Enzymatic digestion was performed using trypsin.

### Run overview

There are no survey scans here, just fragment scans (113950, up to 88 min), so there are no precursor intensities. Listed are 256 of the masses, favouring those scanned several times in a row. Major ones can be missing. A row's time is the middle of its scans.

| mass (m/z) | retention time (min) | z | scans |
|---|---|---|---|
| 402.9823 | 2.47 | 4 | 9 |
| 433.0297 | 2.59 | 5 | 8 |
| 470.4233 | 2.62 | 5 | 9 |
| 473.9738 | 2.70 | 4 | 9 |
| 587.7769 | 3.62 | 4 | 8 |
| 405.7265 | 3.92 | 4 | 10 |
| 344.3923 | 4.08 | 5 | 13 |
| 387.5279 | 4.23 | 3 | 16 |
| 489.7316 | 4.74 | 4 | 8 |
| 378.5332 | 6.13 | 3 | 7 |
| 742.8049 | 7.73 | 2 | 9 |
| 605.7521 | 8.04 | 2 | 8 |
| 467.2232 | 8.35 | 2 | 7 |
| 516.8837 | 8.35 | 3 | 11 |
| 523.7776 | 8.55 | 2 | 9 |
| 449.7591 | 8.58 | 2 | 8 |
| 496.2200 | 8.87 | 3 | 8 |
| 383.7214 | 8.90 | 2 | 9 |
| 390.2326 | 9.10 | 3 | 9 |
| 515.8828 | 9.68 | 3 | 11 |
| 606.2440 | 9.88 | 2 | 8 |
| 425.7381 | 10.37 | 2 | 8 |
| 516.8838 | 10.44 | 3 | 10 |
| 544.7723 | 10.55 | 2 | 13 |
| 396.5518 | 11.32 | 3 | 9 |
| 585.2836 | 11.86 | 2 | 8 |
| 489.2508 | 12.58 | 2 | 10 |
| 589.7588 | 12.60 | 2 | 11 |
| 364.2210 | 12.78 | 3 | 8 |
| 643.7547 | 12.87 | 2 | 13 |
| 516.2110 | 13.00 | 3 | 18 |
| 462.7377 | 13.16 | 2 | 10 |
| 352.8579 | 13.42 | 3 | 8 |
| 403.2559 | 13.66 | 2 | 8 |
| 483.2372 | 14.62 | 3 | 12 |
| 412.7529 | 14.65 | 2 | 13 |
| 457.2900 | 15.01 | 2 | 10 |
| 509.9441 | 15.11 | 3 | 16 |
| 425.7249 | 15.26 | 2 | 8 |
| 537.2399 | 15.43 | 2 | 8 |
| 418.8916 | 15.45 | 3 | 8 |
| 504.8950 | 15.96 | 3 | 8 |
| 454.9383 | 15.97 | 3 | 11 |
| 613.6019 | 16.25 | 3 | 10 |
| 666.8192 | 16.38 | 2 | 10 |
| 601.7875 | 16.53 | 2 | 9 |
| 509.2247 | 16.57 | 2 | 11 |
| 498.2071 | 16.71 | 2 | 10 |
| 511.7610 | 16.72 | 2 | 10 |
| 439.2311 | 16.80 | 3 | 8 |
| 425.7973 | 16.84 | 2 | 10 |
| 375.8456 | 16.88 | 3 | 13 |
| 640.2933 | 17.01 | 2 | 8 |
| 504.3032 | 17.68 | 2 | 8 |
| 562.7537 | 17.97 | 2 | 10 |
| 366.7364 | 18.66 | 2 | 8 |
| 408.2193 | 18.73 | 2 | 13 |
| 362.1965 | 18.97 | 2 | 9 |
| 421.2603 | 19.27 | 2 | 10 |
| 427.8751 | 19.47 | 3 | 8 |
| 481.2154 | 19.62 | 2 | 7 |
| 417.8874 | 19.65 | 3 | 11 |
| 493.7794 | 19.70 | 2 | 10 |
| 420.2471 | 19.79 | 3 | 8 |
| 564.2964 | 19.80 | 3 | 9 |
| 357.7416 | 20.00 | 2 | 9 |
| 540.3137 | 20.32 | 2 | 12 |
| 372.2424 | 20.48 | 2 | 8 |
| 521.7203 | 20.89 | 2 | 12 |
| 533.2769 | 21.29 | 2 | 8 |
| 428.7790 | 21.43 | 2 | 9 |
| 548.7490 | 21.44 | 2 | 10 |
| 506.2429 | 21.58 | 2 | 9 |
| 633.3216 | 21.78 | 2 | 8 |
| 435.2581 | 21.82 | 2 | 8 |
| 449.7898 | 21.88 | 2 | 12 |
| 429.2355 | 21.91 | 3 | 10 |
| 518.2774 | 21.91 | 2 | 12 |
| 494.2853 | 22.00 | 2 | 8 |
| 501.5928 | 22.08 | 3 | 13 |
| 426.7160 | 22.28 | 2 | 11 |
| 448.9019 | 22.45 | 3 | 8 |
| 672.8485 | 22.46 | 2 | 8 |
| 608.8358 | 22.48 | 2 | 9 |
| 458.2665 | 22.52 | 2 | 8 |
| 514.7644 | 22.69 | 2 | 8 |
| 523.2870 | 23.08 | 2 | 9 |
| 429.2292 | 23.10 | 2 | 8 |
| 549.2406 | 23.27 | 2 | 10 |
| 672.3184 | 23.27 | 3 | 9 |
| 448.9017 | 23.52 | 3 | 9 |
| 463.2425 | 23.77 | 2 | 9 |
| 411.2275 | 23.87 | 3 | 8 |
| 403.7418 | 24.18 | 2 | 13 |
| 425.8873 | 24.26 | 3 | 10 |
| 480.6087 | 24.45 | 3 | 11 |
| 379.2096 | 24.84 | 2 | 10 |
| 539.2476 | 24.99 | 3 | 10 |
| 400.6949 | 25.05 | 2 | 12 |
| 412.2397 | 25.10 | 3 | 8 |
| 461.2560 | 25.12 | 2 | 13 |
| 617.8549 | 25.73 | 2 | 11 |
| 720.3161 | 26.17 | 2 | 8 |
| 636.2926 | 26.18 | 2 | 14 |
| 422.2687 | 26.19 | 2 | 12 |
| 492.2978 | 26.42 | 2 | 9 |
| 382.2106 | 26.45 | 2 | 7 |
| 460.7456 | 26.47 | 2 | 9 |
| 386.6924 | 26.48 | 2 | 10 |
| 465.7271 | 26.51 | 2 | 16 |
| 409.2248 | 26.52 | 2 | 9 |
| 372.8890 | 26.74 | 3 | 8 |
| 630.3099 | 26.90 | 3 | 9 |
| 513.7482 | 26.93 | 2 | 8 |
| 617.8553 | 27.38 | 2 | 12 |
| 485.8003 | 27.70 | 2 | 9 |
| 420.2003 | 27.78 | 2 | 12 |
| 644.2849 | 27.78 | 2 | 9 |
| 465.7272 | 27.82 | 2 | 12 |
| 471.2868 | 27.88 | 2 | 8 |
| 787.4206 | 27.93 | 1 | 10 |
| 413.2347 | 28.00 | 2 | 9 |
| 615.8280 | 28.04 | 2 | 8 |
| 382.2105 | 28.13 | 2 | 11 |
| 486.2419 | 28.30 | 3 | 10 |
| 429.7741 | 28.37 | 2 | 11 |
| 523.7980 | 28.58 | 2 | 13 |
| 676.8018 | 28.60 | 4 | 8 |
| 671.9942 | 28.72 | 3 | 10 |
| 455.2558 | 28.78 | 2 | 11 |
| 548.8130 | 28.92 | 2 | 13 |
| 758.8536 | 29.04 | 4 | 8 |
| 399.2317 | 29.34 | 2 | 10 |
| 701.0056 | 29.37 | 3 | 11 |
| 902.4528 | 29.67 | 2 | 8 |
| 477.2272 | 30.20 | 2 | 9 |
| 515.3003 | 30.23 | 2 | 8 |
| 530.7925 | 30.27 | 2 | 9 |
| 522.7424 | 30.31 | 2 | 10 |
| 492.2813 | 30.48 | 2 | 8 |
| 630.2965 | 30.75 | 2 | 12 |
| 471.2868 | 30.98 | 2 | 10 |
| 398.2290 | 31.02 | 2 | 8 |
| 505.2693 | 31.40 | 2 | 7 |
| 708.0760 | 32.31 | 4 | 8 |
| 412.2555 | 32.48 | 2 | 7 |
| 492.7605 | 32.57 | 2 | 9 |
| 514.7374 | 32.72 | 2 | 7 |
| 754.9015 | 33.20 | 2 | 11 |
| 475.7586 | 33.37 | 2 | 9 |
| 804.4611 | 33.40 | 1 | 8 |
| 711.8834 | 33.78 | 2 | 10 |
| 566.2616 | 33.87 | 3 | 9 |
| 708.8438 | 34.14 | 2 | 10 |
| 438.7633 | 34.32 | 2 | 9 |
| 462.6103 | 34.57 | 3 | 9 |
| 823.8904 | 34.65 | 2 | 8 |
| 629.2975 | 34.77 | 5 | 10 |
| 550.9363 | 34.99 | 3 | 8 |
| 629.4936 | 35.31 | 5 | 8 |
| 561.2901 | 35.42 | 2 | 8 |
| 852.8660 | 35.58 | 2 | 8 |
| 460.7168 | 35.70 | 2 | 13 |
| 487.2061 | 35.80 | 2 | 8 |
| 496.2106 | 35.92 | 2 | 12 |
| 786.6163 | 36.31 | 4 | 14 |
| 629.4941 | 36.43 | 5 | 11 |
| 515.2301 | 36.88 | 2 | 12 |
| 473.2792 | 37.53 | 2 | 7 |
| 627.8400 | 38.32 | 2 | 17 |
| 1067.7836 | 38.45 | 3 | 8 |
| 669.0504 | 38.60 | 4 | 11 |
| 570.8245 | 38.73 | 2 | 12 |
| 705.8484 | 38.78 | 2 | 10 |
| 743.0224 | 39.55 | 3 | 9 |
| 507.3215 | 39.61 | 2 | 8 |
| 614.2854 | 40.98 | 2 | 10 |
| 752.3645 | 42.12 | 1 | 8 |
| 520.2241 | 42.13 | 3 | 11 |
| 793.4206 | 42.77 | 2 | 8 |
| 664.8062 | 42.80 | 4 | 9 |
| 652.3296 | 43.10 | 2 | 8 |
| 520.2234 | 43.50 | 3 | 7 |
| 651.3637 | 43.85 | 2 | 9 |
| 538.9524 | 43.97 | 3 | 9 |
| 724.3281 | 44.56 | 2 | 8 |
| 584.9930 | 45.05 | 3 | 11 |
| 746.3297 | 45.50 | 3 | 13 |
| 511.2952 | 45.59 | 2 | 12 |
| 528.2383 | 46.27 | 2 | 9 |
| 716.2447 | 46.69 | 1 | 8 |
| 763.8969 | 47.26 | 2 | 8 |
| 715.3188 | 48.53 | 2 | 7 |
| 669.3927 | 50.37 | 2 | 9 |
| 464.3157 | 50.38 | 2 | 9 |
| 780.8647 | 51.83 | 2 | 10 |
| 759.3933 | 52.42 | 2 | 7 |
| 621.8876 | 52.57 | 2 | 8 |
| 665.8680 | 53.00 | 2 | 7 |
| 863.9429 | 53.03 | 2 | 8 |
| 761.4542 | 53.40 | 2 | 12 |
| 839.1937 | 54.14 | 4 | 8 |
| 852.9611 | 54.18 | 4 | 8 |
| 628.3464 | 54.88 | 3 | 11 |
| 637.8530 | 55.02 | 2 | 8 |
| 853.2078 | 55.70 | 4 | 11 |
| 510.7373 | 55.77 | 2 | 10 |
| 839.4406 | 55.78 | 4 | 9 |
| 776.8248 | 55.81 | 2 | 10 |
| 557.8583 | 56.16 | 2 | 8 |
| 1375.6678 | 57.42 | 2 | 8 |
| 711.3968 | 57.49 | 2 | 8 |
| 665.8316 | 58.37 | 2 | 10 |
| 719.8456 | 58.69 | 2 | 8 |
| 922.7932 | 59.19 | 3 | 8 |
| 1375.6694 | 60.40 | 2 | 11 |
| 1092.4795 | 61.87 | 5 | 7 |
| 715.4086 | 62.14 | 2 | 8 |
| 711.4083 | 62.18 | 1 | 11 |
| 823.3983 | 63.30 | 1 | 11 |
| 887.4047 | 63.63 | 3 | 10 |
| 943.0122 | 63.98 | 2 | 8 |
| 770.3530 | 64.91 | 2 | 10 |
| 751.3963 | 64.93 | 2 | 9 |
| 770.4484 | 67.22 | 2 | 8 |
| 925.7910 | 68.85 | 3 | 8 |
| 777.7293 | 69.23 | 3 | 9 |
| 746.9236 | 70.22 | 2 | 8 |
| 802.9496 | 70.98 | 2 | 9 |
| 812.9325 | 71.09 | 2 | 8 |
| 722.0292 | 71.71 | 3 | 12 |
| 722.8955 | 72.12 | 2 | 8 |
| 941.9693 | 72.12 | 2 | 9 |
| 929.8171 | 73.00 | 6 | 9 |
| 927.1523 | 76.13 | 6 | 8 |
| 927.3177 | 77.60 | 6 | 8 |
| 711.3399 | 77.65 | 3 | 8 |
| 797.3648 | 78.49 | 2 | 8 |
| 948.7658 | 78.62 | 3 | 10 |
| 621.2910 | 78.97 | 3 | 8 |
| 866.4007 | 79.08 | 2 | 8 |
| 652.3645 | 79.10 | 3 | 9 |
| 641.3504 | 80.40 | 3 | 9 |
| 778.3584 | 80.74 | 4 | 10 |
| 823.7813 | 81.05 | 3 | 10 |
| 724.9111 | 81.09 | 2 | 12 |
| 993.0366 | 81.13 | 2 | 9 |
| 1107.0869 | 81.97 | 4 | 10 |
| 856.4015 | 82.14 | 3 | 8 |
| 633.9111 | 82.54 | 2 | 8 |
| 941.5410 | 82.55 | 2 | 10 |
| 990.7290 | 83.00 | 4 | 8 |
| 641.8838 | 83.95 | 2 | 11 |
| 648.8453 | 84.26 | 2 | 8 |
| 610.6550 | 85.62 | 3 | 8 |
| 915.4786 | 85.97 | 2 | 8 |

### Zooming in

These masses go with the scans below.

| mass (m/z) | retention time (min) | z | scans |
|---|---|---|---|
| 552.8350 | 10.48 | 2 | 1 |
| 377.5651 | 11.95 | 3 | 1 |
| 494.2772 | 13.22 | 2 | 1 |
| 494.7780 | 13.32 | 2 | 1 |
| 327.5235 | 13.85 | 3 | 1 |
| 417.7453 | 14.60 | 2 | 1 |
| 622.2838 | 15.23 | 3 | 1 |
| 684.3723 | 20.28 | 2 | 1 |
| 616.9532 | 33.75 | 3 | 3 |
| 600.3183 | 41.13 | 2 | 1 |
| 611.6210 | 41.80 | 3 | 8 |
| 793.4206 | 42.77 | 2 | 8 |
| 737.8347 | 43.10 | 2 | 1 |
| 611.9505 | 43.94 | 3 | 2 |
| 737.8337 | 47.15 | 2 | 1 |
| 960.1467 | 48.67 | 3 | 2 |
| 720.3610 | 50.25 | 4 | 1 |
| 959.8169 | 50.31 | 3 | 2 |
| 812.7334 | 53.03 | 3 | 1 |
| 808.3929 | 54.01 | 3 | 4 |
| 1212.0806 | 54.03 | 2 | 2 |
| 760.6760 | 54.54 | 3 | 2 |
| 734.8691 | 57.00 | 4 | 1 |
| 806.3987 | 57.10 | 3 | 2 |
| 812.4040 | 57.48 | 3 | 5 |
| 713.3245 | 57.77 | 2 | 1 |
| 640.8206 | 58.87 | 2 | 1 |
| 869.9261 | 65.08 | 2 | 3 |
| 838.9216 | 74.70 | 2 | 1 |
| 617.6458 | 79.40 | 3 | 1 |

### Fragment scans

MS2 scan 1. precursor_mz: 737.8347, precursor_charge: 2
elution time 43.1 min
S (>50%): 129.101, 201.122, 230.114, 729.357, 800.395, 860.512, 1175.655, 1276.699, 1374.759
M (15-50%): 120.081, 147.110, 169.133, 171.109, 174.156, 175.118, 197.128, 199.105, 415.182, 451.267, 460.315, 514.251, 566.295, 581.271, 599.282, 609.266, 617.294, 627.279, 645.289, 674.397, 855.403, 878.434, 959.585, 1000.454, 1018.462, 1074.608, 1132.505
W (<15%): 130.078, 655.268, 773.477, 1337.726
Rank 1: DLNNW(diox)AYDYLR [0.90]
Matched peaks: y1+ +R (175.118), y3+ +YL (451.267), y4+ +D (566.295), y5+ +Y (729.357), y6+ +A (800.395), y7+ +W(diox) (1018.462), y8+ +N (1132.505), y7-H2O+ (1000.454), a2+ (201.122)

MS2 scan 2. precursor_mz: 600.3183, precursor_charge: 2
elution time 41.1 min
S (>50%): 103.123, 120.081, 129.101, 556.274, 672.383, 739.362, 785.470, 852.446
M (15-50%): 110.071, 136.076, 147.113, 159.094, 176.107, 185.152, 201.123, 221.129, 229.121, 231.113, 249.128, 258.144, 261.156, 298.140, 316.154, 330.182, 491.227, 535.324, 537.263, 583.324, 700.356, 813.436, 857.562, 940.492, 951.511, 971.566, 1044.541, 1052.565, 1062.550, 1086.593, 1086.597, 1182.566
Rank 1: FTVLSDYINK [0.99]
Matched peaks: y1+ +K (147.113), y2+ +N (261.156), y6+ (739.362), y7+ +L (852.446), y8+ +V (951.511), y9+ +T (1052.565), y1-H2O+ (129.101), b2-H2O+ (231.113), b3-H2O+ (330.182), a2+ (221.129), imm(F) (120.081), imm(Y) (136.076)

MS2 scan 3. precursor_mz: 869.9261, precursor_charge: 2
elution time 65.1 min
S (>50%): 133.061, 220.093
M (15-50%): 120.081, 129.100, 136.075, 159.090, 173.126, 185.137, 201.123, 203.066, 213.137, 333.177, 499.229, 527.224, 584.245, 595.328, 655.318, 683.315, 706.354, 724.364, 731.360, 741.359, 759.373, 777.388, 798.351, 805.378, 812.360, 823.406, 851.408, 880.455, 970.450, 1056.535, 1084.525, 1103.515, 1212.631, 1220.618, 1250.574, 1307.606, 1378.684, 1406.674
Rank 1: ADGPWGVEKYFGVLSN [0.99]
Matched peaks: y1+ +N (133.061), y2+ +S (220.093), y3+ +L (333.177), y9+ (1056.535), y11+ +GV (1212.631), b5+ (527.224), b6+ +G (584.245), b7+ +V (683.315), b8+ +E (812.360), b10+ +KY (1103.515), b11+ +F (1250.574), b12+ +G (1307.606), b13+ +V (1406.674), y2-NH3+ (203.066), a5+ (499.229), a7+ (655.318), a13+ (1378.684), internal LS-CO (173.126), internal LS (201.123), imm(F) (120.081), imm(Y) (136.075), imm(W) (159.090)

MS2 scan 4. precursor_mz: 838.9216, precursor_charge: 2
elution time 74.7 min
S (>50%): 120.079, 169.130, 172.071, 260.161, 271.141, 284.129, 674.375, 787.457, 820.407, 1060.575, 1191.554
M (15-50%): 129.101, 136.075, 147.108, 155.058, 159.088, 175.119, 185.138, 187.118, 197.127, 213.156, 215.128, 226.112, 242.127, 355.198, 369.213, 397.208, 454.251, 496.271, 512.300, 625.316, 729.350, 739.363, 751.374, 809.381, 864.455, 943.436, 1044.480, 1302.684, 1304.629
Rank 1: SATILFTAFNDYWK [0.90]
Matched peaks: y7+ (943.436), y8+ +T (1044.480), y9+ +F (1191.554), y10+ +L (1304.629), y1-H2O+ (129.101), y12-NH3++ (751.374), b4-H2O+ (355.198), imm(F) (120.079), imm(Y) (136.075)

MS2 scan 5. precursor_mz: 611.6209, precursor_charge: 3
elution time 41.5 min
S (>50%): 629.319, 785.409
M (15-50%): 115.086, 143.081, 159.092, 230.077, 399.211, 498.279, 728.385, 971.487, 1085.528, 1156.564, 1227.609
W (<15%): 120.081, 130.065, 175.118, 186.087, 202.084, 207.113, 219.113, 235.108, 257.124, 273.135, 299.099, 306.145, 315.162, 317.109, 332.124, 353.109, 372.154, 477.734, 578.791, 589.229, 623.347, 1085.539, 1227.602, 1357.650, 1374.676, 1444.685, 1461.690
Rank 1: AANDSFAANWGVMVSHR [0.99]
Matched peaks: y1+ +R (175.118), y3+ +SH (399.211), y4+ +V (498.279), y5+ +M (629.319), y5++ (315.162), y6+ +V (728.385), y7+ +G (785.409), y8+ +W (971.487), y9+ +N (1085.528), y10+ +A (1156.564), y10++ (578.791), y11+ +A (1227.602), y12+ +F (1374.676), y13+ +S (1461.690), b2+ +AA (143.081), b3+ +N (257.124), b4+ +D (372.154), y8-NH3++ (477.734), y12-NH3+ (1357.650), y13-NH3+ (1444.685), b6-NH3+ (589.229), a2+ (115.086), internal AN (186.087), internal SF-CO (207.113), internal FA (219.113), internal ND (230.077), internal SF (235.108), internal NDS-H2O (299.099), internal SFA (306.145), internal NDS (317.109), imm(F) (120.081), imm(W) (159.092)

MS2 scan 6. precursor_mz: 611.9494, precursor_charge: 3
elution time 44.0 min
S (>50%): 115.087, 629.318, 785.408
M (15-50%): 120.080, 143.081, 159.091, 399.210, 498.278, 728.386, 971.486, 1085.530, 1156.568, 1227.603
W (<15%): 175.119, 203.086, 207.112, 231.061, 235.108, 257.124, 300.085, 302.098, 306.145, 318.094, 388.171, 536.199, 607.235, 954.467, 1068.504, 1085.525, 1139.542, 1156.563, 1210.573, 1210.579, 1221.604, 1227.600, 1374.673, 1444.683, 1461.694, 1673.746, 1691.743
Relative to scan 5, this peptide measures about 0.99 Da heavier. The peaks in common include that scan's y6+, y7+, y8+, y9+, y10+, y11+, y12+ and y13+.
Rank 1: AAN(deam)DSFAANWGVMVSHR [0.70]
Matched peaks: y1+ +R (175.119), y3+ +SH (399.210), y4+ +V (498.278), y5+ +M (629.318), y6+ +V (728.386), y7+ +G (785.408), y8+ +W (971.486), y9+ +N (1085.530), y10+ +A (1156.568), y11+ +A (1227.603), y12+ +F (1374.673), y13+ +S (1461.694), y15+ +N(deam)D (1691.743), b2+ +AA (143.081), b6+ (607.235), y8-NH3+ (954.467), y9-NH3+ (1068.504), y10-NH3+ (1139.542), y11-NH3+ (1210.579), y13-NH3+ (1444.683), y15-H2O+ (1673.746), a2+ (115.087), internal SF-CO (207.112), internal N(deam)D (231.061), internal SF (235.108), internal AAN (257.124), internal AN(deam)D (302.098), internal SFA (306.145), internal N(deam)DS (318.094), imm(F) (120.080), imm(W) (159.091)

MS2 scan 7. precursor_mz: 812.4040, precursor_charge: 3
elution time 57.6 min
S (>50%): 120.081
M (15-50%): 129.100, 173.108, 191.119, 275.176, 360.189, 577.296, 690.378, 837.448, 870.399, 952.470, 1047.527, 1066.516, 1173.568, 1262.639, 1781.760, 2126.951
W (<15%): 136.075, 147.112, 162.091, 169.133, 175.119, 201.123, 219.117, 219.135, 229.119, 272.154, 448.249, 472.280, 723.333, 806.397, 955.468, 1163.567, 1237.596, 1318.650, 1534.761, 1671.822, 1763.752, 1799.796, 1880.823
Rank 1: FADGFLIHSGQPVNDFIETATR [0.90]
Matched peaks: y1+ +R (175.119), y4+ +TAT (448.249), y5+ +E (577.296), y6+ +I (690.378), y7+ +F (837.448), y8+ +D (952.470), y9+ +N (1066.516), y11+ +PV (1262.639), y14+ +SGQ (1534.761), y15+ +H (1671.822), b11+ (1173.568), a2+ (191.119), prec-H2O+++ (806.397), imm(F) (120.081)

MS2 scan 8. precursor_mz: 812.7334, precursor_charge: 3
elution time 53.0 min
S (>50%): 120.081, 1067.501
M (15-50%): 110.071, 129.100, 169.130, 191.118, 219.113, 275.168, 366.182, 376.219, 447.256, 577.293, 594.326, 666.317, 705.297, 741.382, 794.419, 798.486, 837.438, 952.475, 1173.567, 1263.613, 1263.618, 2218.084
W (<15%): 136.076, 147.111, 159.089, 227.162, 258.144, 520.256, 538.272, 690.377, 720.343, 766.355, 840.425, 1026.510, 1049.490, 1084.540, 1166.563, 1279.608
Against scan 7, this peptide measures about 0.99 Da heavier. Shared peaks include that scan's b11+, y5+, y6+, y7+ and y8+. Shifted by that mass: that scan's y9+ to 1067.501, y11+ to 1263.618.
Rank 1: FADGFLIHSGQPVN(deam)DFIETATR [0.90]
Matched peaks: y5+ (577.293), y6+ +I (690.377), y7+ +F (837.438), y8+ +D (952.475), y9+ +N(deam) (1067.501), y10+ +V (1166.563), y11+ +P (1263.618), y20+ (2218.084), b2+ +FA (219.113), b11+ (1173.567), y9-H2O+ (1049.490), a2+ (191.118), imm(H) (110.071), imm(F) (120.081)

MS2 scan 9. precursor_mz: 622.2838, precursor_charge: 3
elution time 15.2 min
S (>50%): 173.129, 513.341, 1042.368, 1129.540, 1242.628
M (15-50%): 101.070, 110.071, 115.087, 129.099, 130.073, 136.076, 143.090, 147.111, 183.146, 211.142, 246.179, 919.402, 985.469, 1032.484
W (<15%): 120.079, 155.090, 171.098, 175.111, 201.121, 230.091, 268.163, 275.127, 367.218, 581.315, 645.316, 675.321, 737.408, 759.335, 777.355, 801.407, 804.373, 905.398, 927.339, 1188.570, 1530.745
Rank 1: AANDSFAANW(ox)GVM(ox)VSHR [0.35]
Matched peaks: y5+ (645.316), y7+ +GV (801.407), y10+ +ANW(ox) (1188.570), y5-CH4SO+ (581.315), y7-CH4SO+ (737.408), y8-H2O+ (985.469), a2+ (115.087), imm(H) (110.071), imm(F) (120.079)

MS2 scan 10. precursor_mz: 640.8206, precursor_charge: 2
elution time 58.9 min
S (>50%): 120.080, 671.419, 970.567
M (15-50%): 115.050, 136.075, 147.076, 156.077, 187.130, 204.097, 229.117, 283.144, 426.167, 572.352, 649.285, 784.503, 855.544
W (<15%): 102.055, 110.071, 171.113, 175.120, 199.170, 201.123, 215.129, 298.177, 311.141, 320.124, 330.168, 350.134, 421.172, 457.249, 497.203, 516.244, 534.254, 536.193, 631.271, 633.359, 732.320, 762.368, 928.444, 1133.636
Rank 1: IDTFGDLTTIGGA [0.99]
Matched peaks: y2+ +GA (147.076), y3+ +G (204.097), b2+ +ID (229.117), b3+ +T (330.168), b5+ +FG (534.254), b6+ +D (649.285), b7+ +L (762.368), b5-H2O+ (516.244), b6-H2O+ (631.271), a2+ (201.123), internal FGD (320.124), internal DTFG (421.172), imm(F) (120.080)

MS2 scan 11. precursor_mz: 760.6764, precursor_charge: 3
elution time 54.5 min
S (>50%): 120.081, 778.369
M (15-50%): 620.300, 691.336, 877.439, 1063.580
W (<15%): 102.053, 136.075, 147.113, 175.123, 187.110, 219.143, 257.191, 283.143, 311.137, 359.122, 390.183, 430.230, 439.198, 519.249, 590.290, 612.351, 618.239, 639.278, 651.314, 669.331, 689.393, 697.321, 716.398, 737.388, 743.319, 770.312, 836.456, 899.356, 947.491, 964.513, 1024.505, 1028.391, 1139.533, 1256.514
Rank 1: FYQAEMEELDFVSATEQSR [0.99]
Matched peaks: y4+ (519.249), y5+ +T (620.300), y6+ +A (691.336), y7+ +S (778.369), y8+ +V (877.439), y9+ +F (1024.505), y10+ +D (1139.533), b2+ +FY (311.137), b3+ +Q (439.198), b5+ +AE (639.278), b6+ +M (770.312), b7+ +E (899.356), b10+ +ELD (1256.514), a2+ (283.143), internal VS (187.110), imm(F) (120.081), imm(Y) (136.075)

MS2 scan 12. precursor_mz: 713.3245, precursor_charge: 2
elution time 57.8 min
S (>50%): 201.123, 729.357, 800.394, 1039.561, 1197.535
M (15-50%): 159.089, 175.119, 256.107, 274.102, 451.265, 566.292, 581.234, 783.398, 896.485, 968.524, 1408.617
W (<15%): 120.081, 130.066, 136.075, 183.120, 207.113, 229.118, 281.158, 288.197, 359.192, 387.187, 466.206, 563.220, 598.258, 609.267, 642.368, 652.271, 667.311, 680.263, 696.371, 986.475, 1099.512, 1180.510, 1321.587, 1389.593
Rank 1: DLN(-nh3)NWAYDYLR [0.35] / DLNN(-nh3)WAYDYLR [0.35]
Matched peaks, taking the likeliest candidate: y1+ +R (175.119), y3+ +YL (451.265), y4+ +D (566.292), y5+ +Y (729.357), y6+ +A (800.394), y7+ +W (986.475), y9+ +N(-nh3)N (1197.535), b2+ +DL (229.118), y9-NH3+ (1180.510), b6-NH3+ (680.263), a2+ (201.123), imm(Y) (136.075), imm(W) (159.089)

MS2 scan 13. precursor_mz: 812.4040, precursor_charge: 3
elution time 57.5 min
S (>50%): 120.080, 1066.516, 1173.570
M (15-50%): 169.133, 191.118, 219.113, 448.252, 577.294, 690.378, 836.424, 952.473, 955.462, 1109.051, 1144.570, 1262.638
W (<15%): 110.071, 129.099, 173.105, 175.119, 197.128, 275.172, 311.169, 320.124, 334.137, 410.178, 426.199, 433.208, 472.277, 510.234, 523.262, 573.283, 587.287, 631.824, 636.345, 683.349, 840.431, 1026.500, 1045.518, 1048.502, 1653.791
Same precursor as scan 7 and at about the same time. Recurring here: that scan's b11+, y1+, y4+, y5+, y6+, y8+, y9+ and y11+.
Rank 1: FADGFLIHSGQPVNDFIETATR [0.99]
Matched peaks: y1+ +R (175.119), y4+ +TAT (448.252), y5+ +E (577.294), y6+ +I (690.378), y8+ +DF (952.473), y9+ +N (1066.516), y11+ +PV (1262.638), y11++ (631.824), y20++ (1109.051), y21++ +A (1144.570), b2+ +FA (219.113), b3+ +D (334.137), b10+ (1045.518), b10++ (523.262), b11+ +Q (1173.570), b11++ (587.287), y9-H2O+ (1048.502), y15-H2O+ (1653.791), a2+ (191.118), internal PV-CO (169.133), internal PV (197.128), internal PVN (311.169), internal DGF (320.124), internal HSGQ (410.178), internal PVND (426.199), internal DGFL (433.208), imm(H) (110.071), imm(F) (120.080)

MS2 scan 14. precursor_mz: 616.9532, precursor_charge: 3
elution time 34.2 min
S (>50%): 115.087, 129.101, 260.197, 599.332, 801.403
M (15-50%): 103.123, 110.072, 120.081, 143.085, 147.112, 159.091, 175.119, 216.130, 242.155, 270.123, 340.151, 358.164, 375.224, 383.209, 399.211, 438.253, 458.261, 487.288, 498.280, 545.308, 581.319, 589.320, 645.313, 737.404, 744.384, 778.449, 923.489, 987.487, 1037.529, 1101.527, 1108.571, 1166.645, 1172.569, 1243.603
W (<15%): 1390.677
Compared with scan 5, this peptide measures about 16.00 Da heavier. Shared peaks include scan 5's y1+, y3+ and y4+. Shifted by that mass: scan 5's y5+ to 645.313, y6+ to 744.384, y7+ to 801.403, y8+ to 987.487, y9+ to 1101.527.
Rank 1: AANDSFAANWGVM(ox)VSHR [0.99]
Matched peaks: y1+ +R (175.119), y3+ +SH (399.211), y4+ +V (498.280), y5+ +M(ox) (645.313), y6+ +V (744.384), y7+ +G (801.403), y8+ +W (987.487), y9+ +N (1101.527), y10+ +A (1172.569), y11+ +A (1243.603), y12+ +F (1390.677), y5-CH4SO+ (581.319), y7-CH4SO+ (737.404), y8-CH4SO+ (923.489), y9-CH4SO+ (1037.529), y10-CH4SO+ (1108.571), a2+ (115.087), imm(H) (110.072), imm(F) (120.081), imm(W) (159.091)

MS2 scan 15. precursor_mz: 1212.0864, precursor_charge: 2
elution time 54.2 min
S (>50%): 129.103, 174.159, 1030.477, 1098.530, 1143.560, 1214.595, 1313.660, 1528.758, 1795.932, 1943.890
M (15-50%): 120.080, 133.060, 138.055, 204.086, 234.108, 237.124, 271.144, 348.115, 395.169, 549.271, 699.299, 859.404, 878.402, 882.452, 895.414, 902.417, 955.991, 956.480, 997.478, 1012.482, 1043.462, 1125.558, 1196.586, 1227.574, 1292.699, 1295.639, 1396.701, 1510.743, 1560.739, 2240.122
Rank 1: ENLFFNHQLAVTNPVSNYTTN [0.90]
Matched peaks: y1+ +N (133.060), y2+ +T (234.108), y6+ (699.299), y8+ +PV (895.414), b7+ (902.417), b8+ +Q (1030.477), b9+ +L (1143.560), b10+ +A (1214.595), b11+ +V (1313.660), b13+ +TN (1528.758), y8-NH3+ (878.402), b9-H2O+ (1125.558), b10-H2O+ (1196.586), b11-H2O+ (1295.639), b12-H2O+ (1396.701), b13-H2O+ (1510.743), imm(F) (120.080)

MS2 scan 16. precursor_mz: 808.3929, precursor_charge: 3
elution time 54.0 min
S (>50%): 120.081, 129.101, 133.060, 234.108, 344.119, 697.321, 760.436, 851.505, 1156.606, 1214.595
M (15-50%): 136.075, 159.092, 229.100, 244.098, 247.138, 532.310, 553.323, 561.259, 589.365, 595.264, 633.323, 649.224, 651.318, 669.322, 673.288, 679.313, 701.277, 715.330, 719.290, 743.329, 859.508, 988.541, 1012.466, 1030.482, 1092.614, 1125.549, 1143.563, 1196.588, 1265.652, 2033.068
The same neutral mass as scan 15, in a different charge state and at about the same time. Shared peaks include scan 15's b8+, b9+, b10+, y1+ and y2+.
Rank 1: ENLFFNHQLAVTNPVSNYTTN [0.90]
Matched peaks: y1+ +N (133.060), y2+ +T (234.108), b2+ +EN (244.098), b5+ +LFF (651.318), b8+ +NHQ (1030.482), b9+ +L (1143.563), b10+ +A (1214.595), b8-H2O+ (1012.466), b9-H2O+ (1125.549), b10-H2O+ (1196.588), imm(F) (120.081), imm(Y) (136.075)

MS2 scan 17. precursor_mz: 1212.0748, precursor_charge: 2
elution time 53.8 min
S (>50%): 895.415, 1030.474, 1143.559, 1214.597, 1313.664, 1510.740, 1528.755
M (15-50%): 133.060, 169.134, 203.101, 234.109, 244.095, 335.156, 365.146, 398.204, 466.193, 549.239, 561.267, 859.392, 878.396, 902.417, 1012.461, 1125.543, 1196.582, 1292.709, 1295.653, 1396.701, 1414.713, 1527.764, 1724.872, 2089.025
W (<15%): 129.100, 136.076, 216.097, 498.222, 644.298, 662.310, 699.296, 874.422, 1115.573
The same neutral mass as scan 16, in a different charge state and at about the same time. Recurring here: that scan's b2+, b8+, b9+, b10+, y1+ and y2+.
Rank 1: ENLFFNHQLAVTNPVSNYTTN [0.90]
Matched peaks: y1+ +N (133.060), y2+ +T (234.109), y3+ +T (335.156), y4+ +Y (498.222), y6+ +SN (699.296), y8+ +PV (895.415), b2+ +EN (244.095), b7+ (902.417), b8+ +Q (1030.474), b9+ +L (1143.559), b10+ +A (1214.597), b11+ +V (1313.664), b12+ +T (1414.713), b13+ +N (1528.755), b15+ +PV (1724.872), b18+ +SNY (2089.025), y8-NH3+ (878.396), b8-H2O+ (1012.461), b9-H2O+ (1125.543), b10-H2O+ (1196.582), b11-H2O+ (1295.653), b12-H2O+ (1396.701), b13-H2O+ (1510.740), a2+ (216.097), a7+ (874.422), internal TT (203.101), internal SNY (365.146), internal NPVS (398.204), internal SNYT (466.193), internal PVSNY (561.267), imm(Y) (136.076)

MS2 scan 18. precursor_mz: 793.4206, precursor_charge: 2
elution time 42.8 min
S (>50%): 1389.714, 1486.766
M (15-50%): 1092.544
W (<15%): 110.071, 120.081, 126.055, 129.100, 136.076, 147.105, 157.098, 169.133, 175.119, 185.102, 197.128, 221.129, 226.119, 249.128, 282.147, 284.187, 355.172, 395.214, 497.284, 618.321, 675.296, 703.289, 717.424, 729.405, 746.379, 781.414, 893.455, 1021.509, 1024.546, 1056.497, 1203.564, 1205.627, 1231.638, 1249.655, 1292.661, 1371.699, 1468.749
Rank 1: VPPSIAQFQNTLDR [0.99]
Matched peaks: y1+ +R (175.119), y5+ (618.321), y6+ +Q (746.379), y7+ +F (893.455), y8+ +Q (1021.509), y9+ +A (1092.544), y10+ +I (1205.627), y11+ +S (1292.661), y12+ +P (1389.714), y13+ +P (1486.766), b2+ +VP (197.128), y12-H2O+ (1371.699), y13-H2O+ (1468.749), a2+ (169.133), internal PPS (282.147), imm(F) (120.081)

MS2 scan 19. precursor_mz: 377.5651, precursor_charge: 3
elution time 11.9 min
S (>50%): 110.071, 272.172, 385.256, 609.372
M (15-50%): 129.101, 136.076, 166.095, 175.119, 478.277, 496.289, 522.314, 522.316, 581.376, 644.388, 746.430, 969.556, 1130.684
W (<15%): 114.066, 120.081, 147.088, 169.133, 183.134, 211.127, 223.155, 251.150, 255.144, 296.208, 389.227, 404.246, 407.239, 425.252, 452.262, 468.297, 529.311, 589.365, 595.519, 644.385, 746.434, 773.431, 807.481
Rank 1: (+26)-RIEALHLPR [0.80]
Matched peaks: y1+ +R (175.119), y2+ +P (272.172), y3+ +L (385.256), y4+ +H (522.314), b2+ +(+26)-RI (296.208), b3+ +E (425.252), b4+ +A (496.289), b5+ +L (609.372), b6+ +H (746.430), y2-NH3+ (255.144), b3-H2O+ (407.239), b4-H2O+ (478.277), a4+ (468.297), a5+ (581.376), prec+ (1130.684), internal LH-CO (223.155), internal LH (251.150), imm(H) (110.071)

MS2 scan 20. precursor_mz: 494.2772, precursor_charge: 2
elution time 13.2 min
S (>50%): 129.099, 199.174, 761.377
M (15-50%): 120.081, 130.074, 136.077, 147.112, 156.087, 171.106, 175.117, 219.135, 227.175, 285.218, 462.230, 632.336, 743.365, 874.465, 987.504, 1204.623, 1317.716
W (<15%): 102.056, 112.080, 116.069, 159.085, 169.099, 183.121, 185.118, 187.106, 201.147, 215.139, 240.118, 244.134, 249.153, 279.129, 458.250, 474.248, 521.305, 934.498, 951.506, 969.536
Rank 1: LLEGLSNNK [0.90]
Matched peaks: y1+ +K (147.112), y4+ +SNN (462.230), y6+ +GL (632.336), y7+ +E (761.377), y8+ +L (874.465), b2+ +LL (227.175), y7-H2O+ (743.365), imm(E) (102.056)

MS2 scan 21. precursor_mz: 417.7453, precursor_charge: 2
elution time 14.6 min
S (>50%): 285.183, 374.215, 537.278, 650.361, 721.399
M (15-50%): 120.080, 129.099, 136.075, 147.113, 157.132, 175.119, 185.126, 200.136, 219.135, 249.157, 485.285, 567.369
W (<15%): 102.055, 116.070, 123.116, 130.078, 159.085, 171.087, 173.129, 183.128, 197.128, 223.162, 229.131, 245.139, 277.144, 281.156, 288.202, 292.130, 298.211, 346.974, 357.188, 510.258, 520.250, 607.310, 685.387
Rank 1: LALYGAAR [0.99]
Matched peaks: y1+ +R (175.119), y4+ +GAA (374.215), y5+ +Y (537.278), y6+ +L (650.361), y7+ +A (721.399), b2+ +LA (185.126), b3+ +L (298.211), y2-NH3+ (229.131), y4-NH3+ (357.188), y5-NH3+ (520.250), a2+ (157.132), internal YGA (292.130), imm(Y) (136.075)

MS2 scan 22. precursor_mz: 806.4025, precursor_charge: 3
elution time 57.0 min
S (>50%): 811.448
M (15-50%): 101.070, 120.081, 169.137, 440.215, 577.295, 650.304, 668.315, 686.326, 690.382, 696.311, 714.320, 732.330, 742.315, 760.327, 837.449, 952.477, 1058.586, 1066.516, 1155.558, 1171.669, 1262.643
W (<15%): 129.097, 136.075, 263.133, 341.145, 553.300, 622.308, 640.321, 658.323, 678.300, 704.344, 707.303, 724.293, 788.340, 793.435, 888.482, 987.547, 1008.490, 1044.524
Rank 1: FAD(-h2o)GFLIHSGQPVNDFIETATR [0.25] / FADGFLIHS(-h2o)GQPVNDFIETATR [0.10]
Matched peaks, taking the likeliest candidate: y5+ (577.295), y6+ +I (690.382), y7+ +F (837.449), y8+ +D (952.477), y9+ +N (1066.516), y11+ +PV (1262.643), b11+ (1155.558), imm(Q) (101.070), imm(F) (120.081)

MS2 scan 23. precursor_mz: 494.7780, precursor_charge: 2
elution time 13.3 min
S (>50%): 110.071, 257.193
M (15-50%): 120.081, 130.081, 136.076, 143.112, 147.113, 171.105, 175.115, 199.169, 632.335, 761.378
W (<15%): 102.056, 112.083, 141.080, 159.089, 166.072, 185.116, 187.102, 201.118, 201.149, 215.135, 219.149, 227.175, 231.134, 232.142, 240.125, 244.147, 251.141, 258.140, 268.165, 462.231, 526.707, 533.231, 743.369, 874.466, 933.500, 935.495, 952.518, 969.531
Rank 1: LLEGLSNNK via the M+1 peak [0.99]
Matched peaks: y1+ +K (147.113), y4+ +SNN (462.231), y6+ +GL (632.335), y7+ +E (761.378), y8+ +L (874.466), b2+ +LL (227.175), y7-H2O+ (743.369), imm(E) (102.056)

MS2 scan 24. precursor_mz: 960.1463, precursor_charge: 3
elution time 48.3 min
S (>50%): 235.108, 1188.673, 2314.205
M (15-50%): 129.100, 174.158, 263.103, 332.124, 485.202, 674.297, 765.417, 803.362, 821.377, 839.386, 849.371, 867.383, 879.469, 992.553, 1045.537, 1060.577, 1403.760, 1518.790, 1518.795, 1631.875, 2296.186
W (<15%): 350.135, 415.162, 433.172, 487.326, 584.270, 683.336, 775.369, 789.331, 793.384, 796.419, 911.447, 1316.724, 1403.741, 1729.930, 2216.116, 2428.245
Rank 1: DFSTNPNSADVVLN(deam)SQPVLNYDALRK [0.98]
Matched peaks: y7+ (879.469), y8+ +L (992.553), y10+ +PV (1188.673), y11+ +Q (1316.724), y12+ +S (1403.760), y13+ +N(deam) (1518.790), y14+ +L (1631.875), y21+ (2314.205), y22+ +N (2428.245), b2+ +DF (263.103), b3+ +S (350.135), y21-H2O+ (2296.186), b3-H2O+ (332.124), b4-H2O+ (433.172), a2+ (235.108), internal PNSAD (485.202), internal PNSADV (584.270)

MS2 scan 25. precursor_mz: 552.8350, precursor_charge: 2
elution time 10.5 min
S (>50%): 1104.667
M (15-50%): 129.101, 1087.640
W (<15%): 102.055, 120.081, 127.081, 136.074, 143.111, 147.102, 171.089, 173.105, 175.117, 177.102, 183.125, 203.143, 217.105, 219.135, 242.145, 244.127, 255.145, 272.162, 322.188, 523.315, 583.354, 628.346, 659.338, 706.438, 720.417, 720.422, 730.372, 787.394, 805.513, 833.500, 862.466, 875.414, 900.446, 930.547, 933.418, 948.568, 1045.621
Rank 1: RIEALHLPR [0.90]
Matched peaks: y1+ +R (175.117), y6+ (706.438), y8+ +IE (948.568), b5+ (583.354), b6+ +H (720.417), b7+ +L (833.500), b8+ +P (930.547), y2-NH3+ (255.145), prec+ (1104.667), imm(E) (102.055)

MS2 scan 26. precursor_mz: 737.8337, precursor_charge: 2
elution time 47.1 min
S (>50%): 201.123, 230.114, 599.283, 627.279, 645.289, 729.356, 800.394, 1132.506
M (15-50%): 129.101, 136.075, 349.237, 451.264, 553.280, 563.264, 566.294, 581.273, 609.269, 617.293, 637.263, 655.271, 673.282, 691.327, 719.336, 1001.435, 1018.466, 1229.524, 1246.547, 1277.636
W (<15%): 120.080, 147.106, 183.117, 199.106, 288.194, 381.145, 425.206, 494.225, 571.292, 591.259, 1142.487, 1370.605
The same precursor as scan 1, but 4 min later. The peaks in common include that scan's y3+, y4+, y5+, y6+, y7+ and y8+.
Rank 1: DLNNW(diox)AYDYLR [0.90]
Matched peaks: y3+ +YLR (451.264), y4+ +D (566.294), y5+ +Y (729.356), y6+ +A (800.394), y7+ +W(diox) (1018.466), y8+ +N (1132.506), y9+ +N (1246.547), y7-NH3+ (1001.435), y9-NH3+ (1229.524), a2+ (201.123), imm(Y) (136.075)

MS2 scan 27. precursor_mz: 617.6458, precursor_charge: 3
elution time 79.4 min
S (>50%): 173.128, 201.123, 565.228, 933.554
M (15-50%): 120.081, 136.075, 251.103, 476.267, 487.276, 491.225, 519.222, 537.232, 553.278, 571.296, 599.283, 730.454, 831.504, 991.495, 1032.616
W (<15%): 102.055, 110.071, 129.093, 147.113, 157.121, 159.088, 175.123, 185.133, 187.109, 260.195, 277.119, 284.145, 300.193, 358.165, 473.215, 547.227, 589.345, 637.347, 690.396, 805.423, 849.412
Rank 1: EFLVEELGEDTIAVMR [0.90]
Matched peaks: y4+ (476.267), y5+ +I (589.345), y6+ +T (690.396), y7+ +D (805.423), y9+ +GE (991.495), b2+ +EF (277.119), a1+ (102.055), imm(F) (120.081)

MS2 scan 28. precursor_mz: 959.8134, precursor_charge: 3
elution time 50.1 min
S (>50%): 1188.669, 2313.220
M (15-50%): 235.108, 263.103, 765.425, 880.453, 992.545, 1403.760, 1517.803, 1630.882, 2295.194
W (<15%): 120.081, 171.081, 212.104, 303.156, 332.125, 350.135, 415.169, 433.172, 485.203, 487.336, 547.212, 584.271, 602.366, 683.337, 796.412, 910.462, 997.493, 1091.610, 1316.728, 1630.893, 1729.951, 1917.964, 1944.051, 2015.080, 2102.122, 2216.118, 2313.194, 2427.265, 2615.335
Relative to scan 24, the neutral mass is about 1.00 Da lighter. The peaks in common include scan 24's b2+, b3+, y8+, y10+, y11+ and y12+. Shifted by that mass: scan 24's y13+ to 1517.803, y14+ to 1630.893, y21+ to 2313.220, y22+ to 2427.265.
Rank 1: DFSTNPNSADVVLNSQPVLNYDALRK [0.99]
Matched peaks: y4+ (487.336), y5+ +D (602.366), y6+ +Y (765.425), y8+ +LN (992.545), y9+ +V (1091.610), y10+ +P (1188.669), y11+ +Q (1316.728), y12+ +S (1403.760), y13+ +N (1517.803), y14+ +L (1630.893), y15+ +V (1729.951), y17+ +DV (1944.051), y18+ +A (2015.080), y19+ +S (2102.122), y21+ +PN (2313.220), y22+ +N (2427.265), y24+ +ST (2615.335), b2+ +DF (263.103), b3+ +S (350.135), y21-H2O+ (2295.194), b3-H2O+ (332.125), b4-H2O+ (433.172), b5-H2O+ (547.212), a2+ (235.108), internal NP (212.104), imm(F) (120.081)

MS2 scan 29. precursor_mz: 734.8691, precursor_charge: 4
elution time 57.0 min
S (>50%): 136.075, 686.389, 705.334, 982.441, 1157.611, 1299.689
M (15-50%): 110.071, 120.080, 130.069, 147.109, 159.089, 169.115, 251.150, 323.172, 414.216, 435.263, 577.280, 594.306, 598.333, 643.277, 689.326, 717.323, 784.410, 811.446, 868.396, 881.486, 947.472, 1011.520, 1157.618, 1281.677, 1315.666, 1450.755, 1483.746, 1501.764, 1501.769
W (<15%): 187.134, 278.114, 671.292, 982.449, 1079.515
Rank 1: HLYYQYNPAATIWGTPLYWGHAVSK [0.99]
Matched peaks: y6+ (598.333), y7+ +W (784.410), y8+ +Y (947.472), y10+ +PL (1157.611), y12+ +GT (1315.666), y13+ +W (1501.764), b2+ +HL (251.150), b3+ +Y (414.216), b4+ +Y (577.280), b5+ +Q (705.334), b6+ +Y (868.396), b7+ +N (982.441), b8+ +P (1079.515), y13-H2O+ (1483.746), internal YN (278.114), imm(H) (110.071), imm(Y) (136.075), imm(W) (159.089)

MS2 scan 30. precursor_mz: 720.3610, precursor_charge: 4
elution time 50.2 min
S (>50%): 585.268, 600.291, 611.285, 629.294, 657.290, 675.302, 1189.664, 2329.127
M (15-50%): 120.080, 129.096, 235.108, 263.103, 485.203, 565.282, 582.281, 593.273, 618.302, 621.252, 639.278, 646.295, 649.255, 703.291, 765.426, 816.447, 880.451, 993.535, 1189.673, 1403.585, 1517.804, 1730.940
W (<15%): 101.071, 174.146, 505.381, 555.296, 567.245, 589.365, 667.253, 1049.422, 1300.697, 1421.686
Relative to scan 28, the neutral mass is about 1.00 Da heavier. Recurring here: that scan's b2+ and y6+. Moved by the same mass: scan 28's y8+ to 993.535, y10+ to 1189.664, y15+ to 1730.940.
Rank 1: DFSTNPNSADVVLNSQPVLN(deam)YDALRK [0.90]
Matched peaks: y6+ (765.426), y7+ +N(deam) (880.451), y8+ +L (993.535), y10+ +PV (1189.664), y14++ (816.447), y15+ +V (1730.940), b2+ +DF (263.103), b10+ (1049.422), y11-NH3+ (1300.697), a2+ (235.108), internal PNSAD (485.203), imm(Q) (101.071), imm(F) (120.080)

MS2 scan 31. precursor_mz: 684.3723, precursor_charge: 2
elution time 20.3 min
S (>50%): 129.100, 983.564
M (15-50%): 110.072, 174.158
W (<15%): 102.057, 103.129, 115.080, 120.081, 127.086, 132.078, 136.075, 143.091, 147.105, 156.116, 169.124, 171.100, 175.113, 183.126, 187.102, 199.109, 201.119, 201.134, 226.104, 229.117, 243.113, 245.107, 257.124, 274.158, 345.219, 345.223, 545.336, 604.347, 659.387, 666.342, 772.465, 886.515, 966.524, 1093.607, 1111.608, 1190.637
Rank 1: AANQPNLNSIAVR [0.99]
Matched peaks: y3+ +AVR (345.223), y5+ +SI (545.336), y6+ +N (659.387), y7+ +L (772.465), y8+ +N (886.515), y9+ +P (983.564), y10+ +Q (1111.608), b3+ +AAN (257.124), y9-NH3+ (966.524), y10-H2O+ (1093.607)

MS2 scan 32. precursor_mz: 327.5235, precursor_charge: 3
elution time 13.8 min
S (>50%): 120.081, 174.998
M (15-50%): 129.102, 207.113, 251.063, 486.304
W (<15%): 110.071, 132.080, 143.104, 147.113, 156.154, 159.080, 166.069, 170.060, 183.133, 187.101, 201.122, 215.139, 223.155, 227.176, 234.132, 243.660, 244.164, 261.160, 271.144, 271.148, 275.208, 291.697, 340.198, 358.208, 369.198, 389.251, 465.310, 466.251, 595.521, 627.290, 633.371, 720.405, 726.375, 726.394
Rank 1: FLSFPNKK [0.99]
Matched peaks: y1+ +K (147.113), y2+ +K (275.208), y3+ +N (389.251), y4+ +P (486.304), y5+ +F (633.371), y6+ +S (720.405), b2+ +FL (261.160), y1-H2O+ (129.102), internal PNK (340.198), imm(F) (120.081)

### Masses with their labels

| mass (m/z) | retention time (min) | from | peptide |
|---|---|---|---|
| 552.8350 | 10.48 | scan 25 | RIEALHLPR |
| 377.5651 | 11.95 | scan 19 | (+26)-RIEALHLPR (uncertain) |
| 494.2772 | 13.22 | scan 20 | LLEGLSNNK |
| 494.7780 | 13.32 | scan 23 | LLEGLSNNK via the M+1 peak |
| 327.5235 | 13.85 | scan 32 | FLSFPNKK |
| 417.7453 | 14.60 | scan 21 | LALYGAAR |
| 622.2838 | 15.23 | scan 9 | AANDSFAANW(ox)GVM(ox)VSHR (only a guess) |
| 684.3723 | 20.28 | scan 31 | AANQPNLNSIAVR |
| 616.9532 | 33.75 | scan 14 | AANDSFAANWGVM(ox)VSHR |
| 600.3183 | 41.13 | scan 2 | FTVLSDYINK |
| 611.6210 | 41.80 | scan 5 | AANDSFAANWGVMVSHR |
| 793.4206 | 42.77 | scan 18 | VPPSIAQFQNTLDR |
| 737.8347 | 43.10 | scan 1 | DLNNW(diox)AYDYLR |
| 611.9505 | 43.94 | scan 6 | AAN(deam)DSFAANWGVMVSHR (uncertain) |
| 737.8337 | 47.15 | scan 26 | DLNNW(diox)AYDYLR |
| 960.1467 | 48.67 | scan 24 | DFSTNPNSADVVLN(deam)SQPVLNYDALRK |
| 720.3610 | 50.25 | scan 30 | DFSTNPNSADVVLNSQPVLN(deam)YDALRK |
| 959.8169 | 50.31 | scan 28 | DFSTNPNSADVVLNSQPVLNYDALRK |
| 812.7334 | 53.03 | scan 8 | FADGFLIHSGQPVN(deam)DFIETATR |
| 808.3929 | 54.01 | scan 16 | ENLFFNHQLAVTNPVSNYTTN |
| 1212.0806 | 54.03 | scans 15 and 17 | ENLFFNHQLAVTNPVSNYTTN |
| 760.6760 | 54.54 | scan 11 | FYQAEMEELDFVSATEQSR |
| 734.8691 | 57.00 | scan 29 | HLYYQYNPAATIWGTPLYWGHAVSK |
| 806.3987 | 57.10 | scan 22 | FAD(-h2o)GFLIHSGQPVNDFIETATR (only a guess) |
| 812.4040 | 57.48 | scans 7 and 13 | FADGFLIHSGQPVNDFIETATR |
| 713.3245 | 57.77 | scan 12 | DLN(-nh3)NWAYDYLR (only a guess) |
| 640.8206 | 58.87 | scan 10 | IDTFGDLTTIGGA |
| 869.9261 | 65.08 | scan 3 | ADGPWGVEKYFGVLSN |
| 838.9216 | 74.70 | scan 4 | SATILFTAFNDYWK |
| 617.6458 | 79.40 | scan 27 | EFLVEELGEDTIAVMR |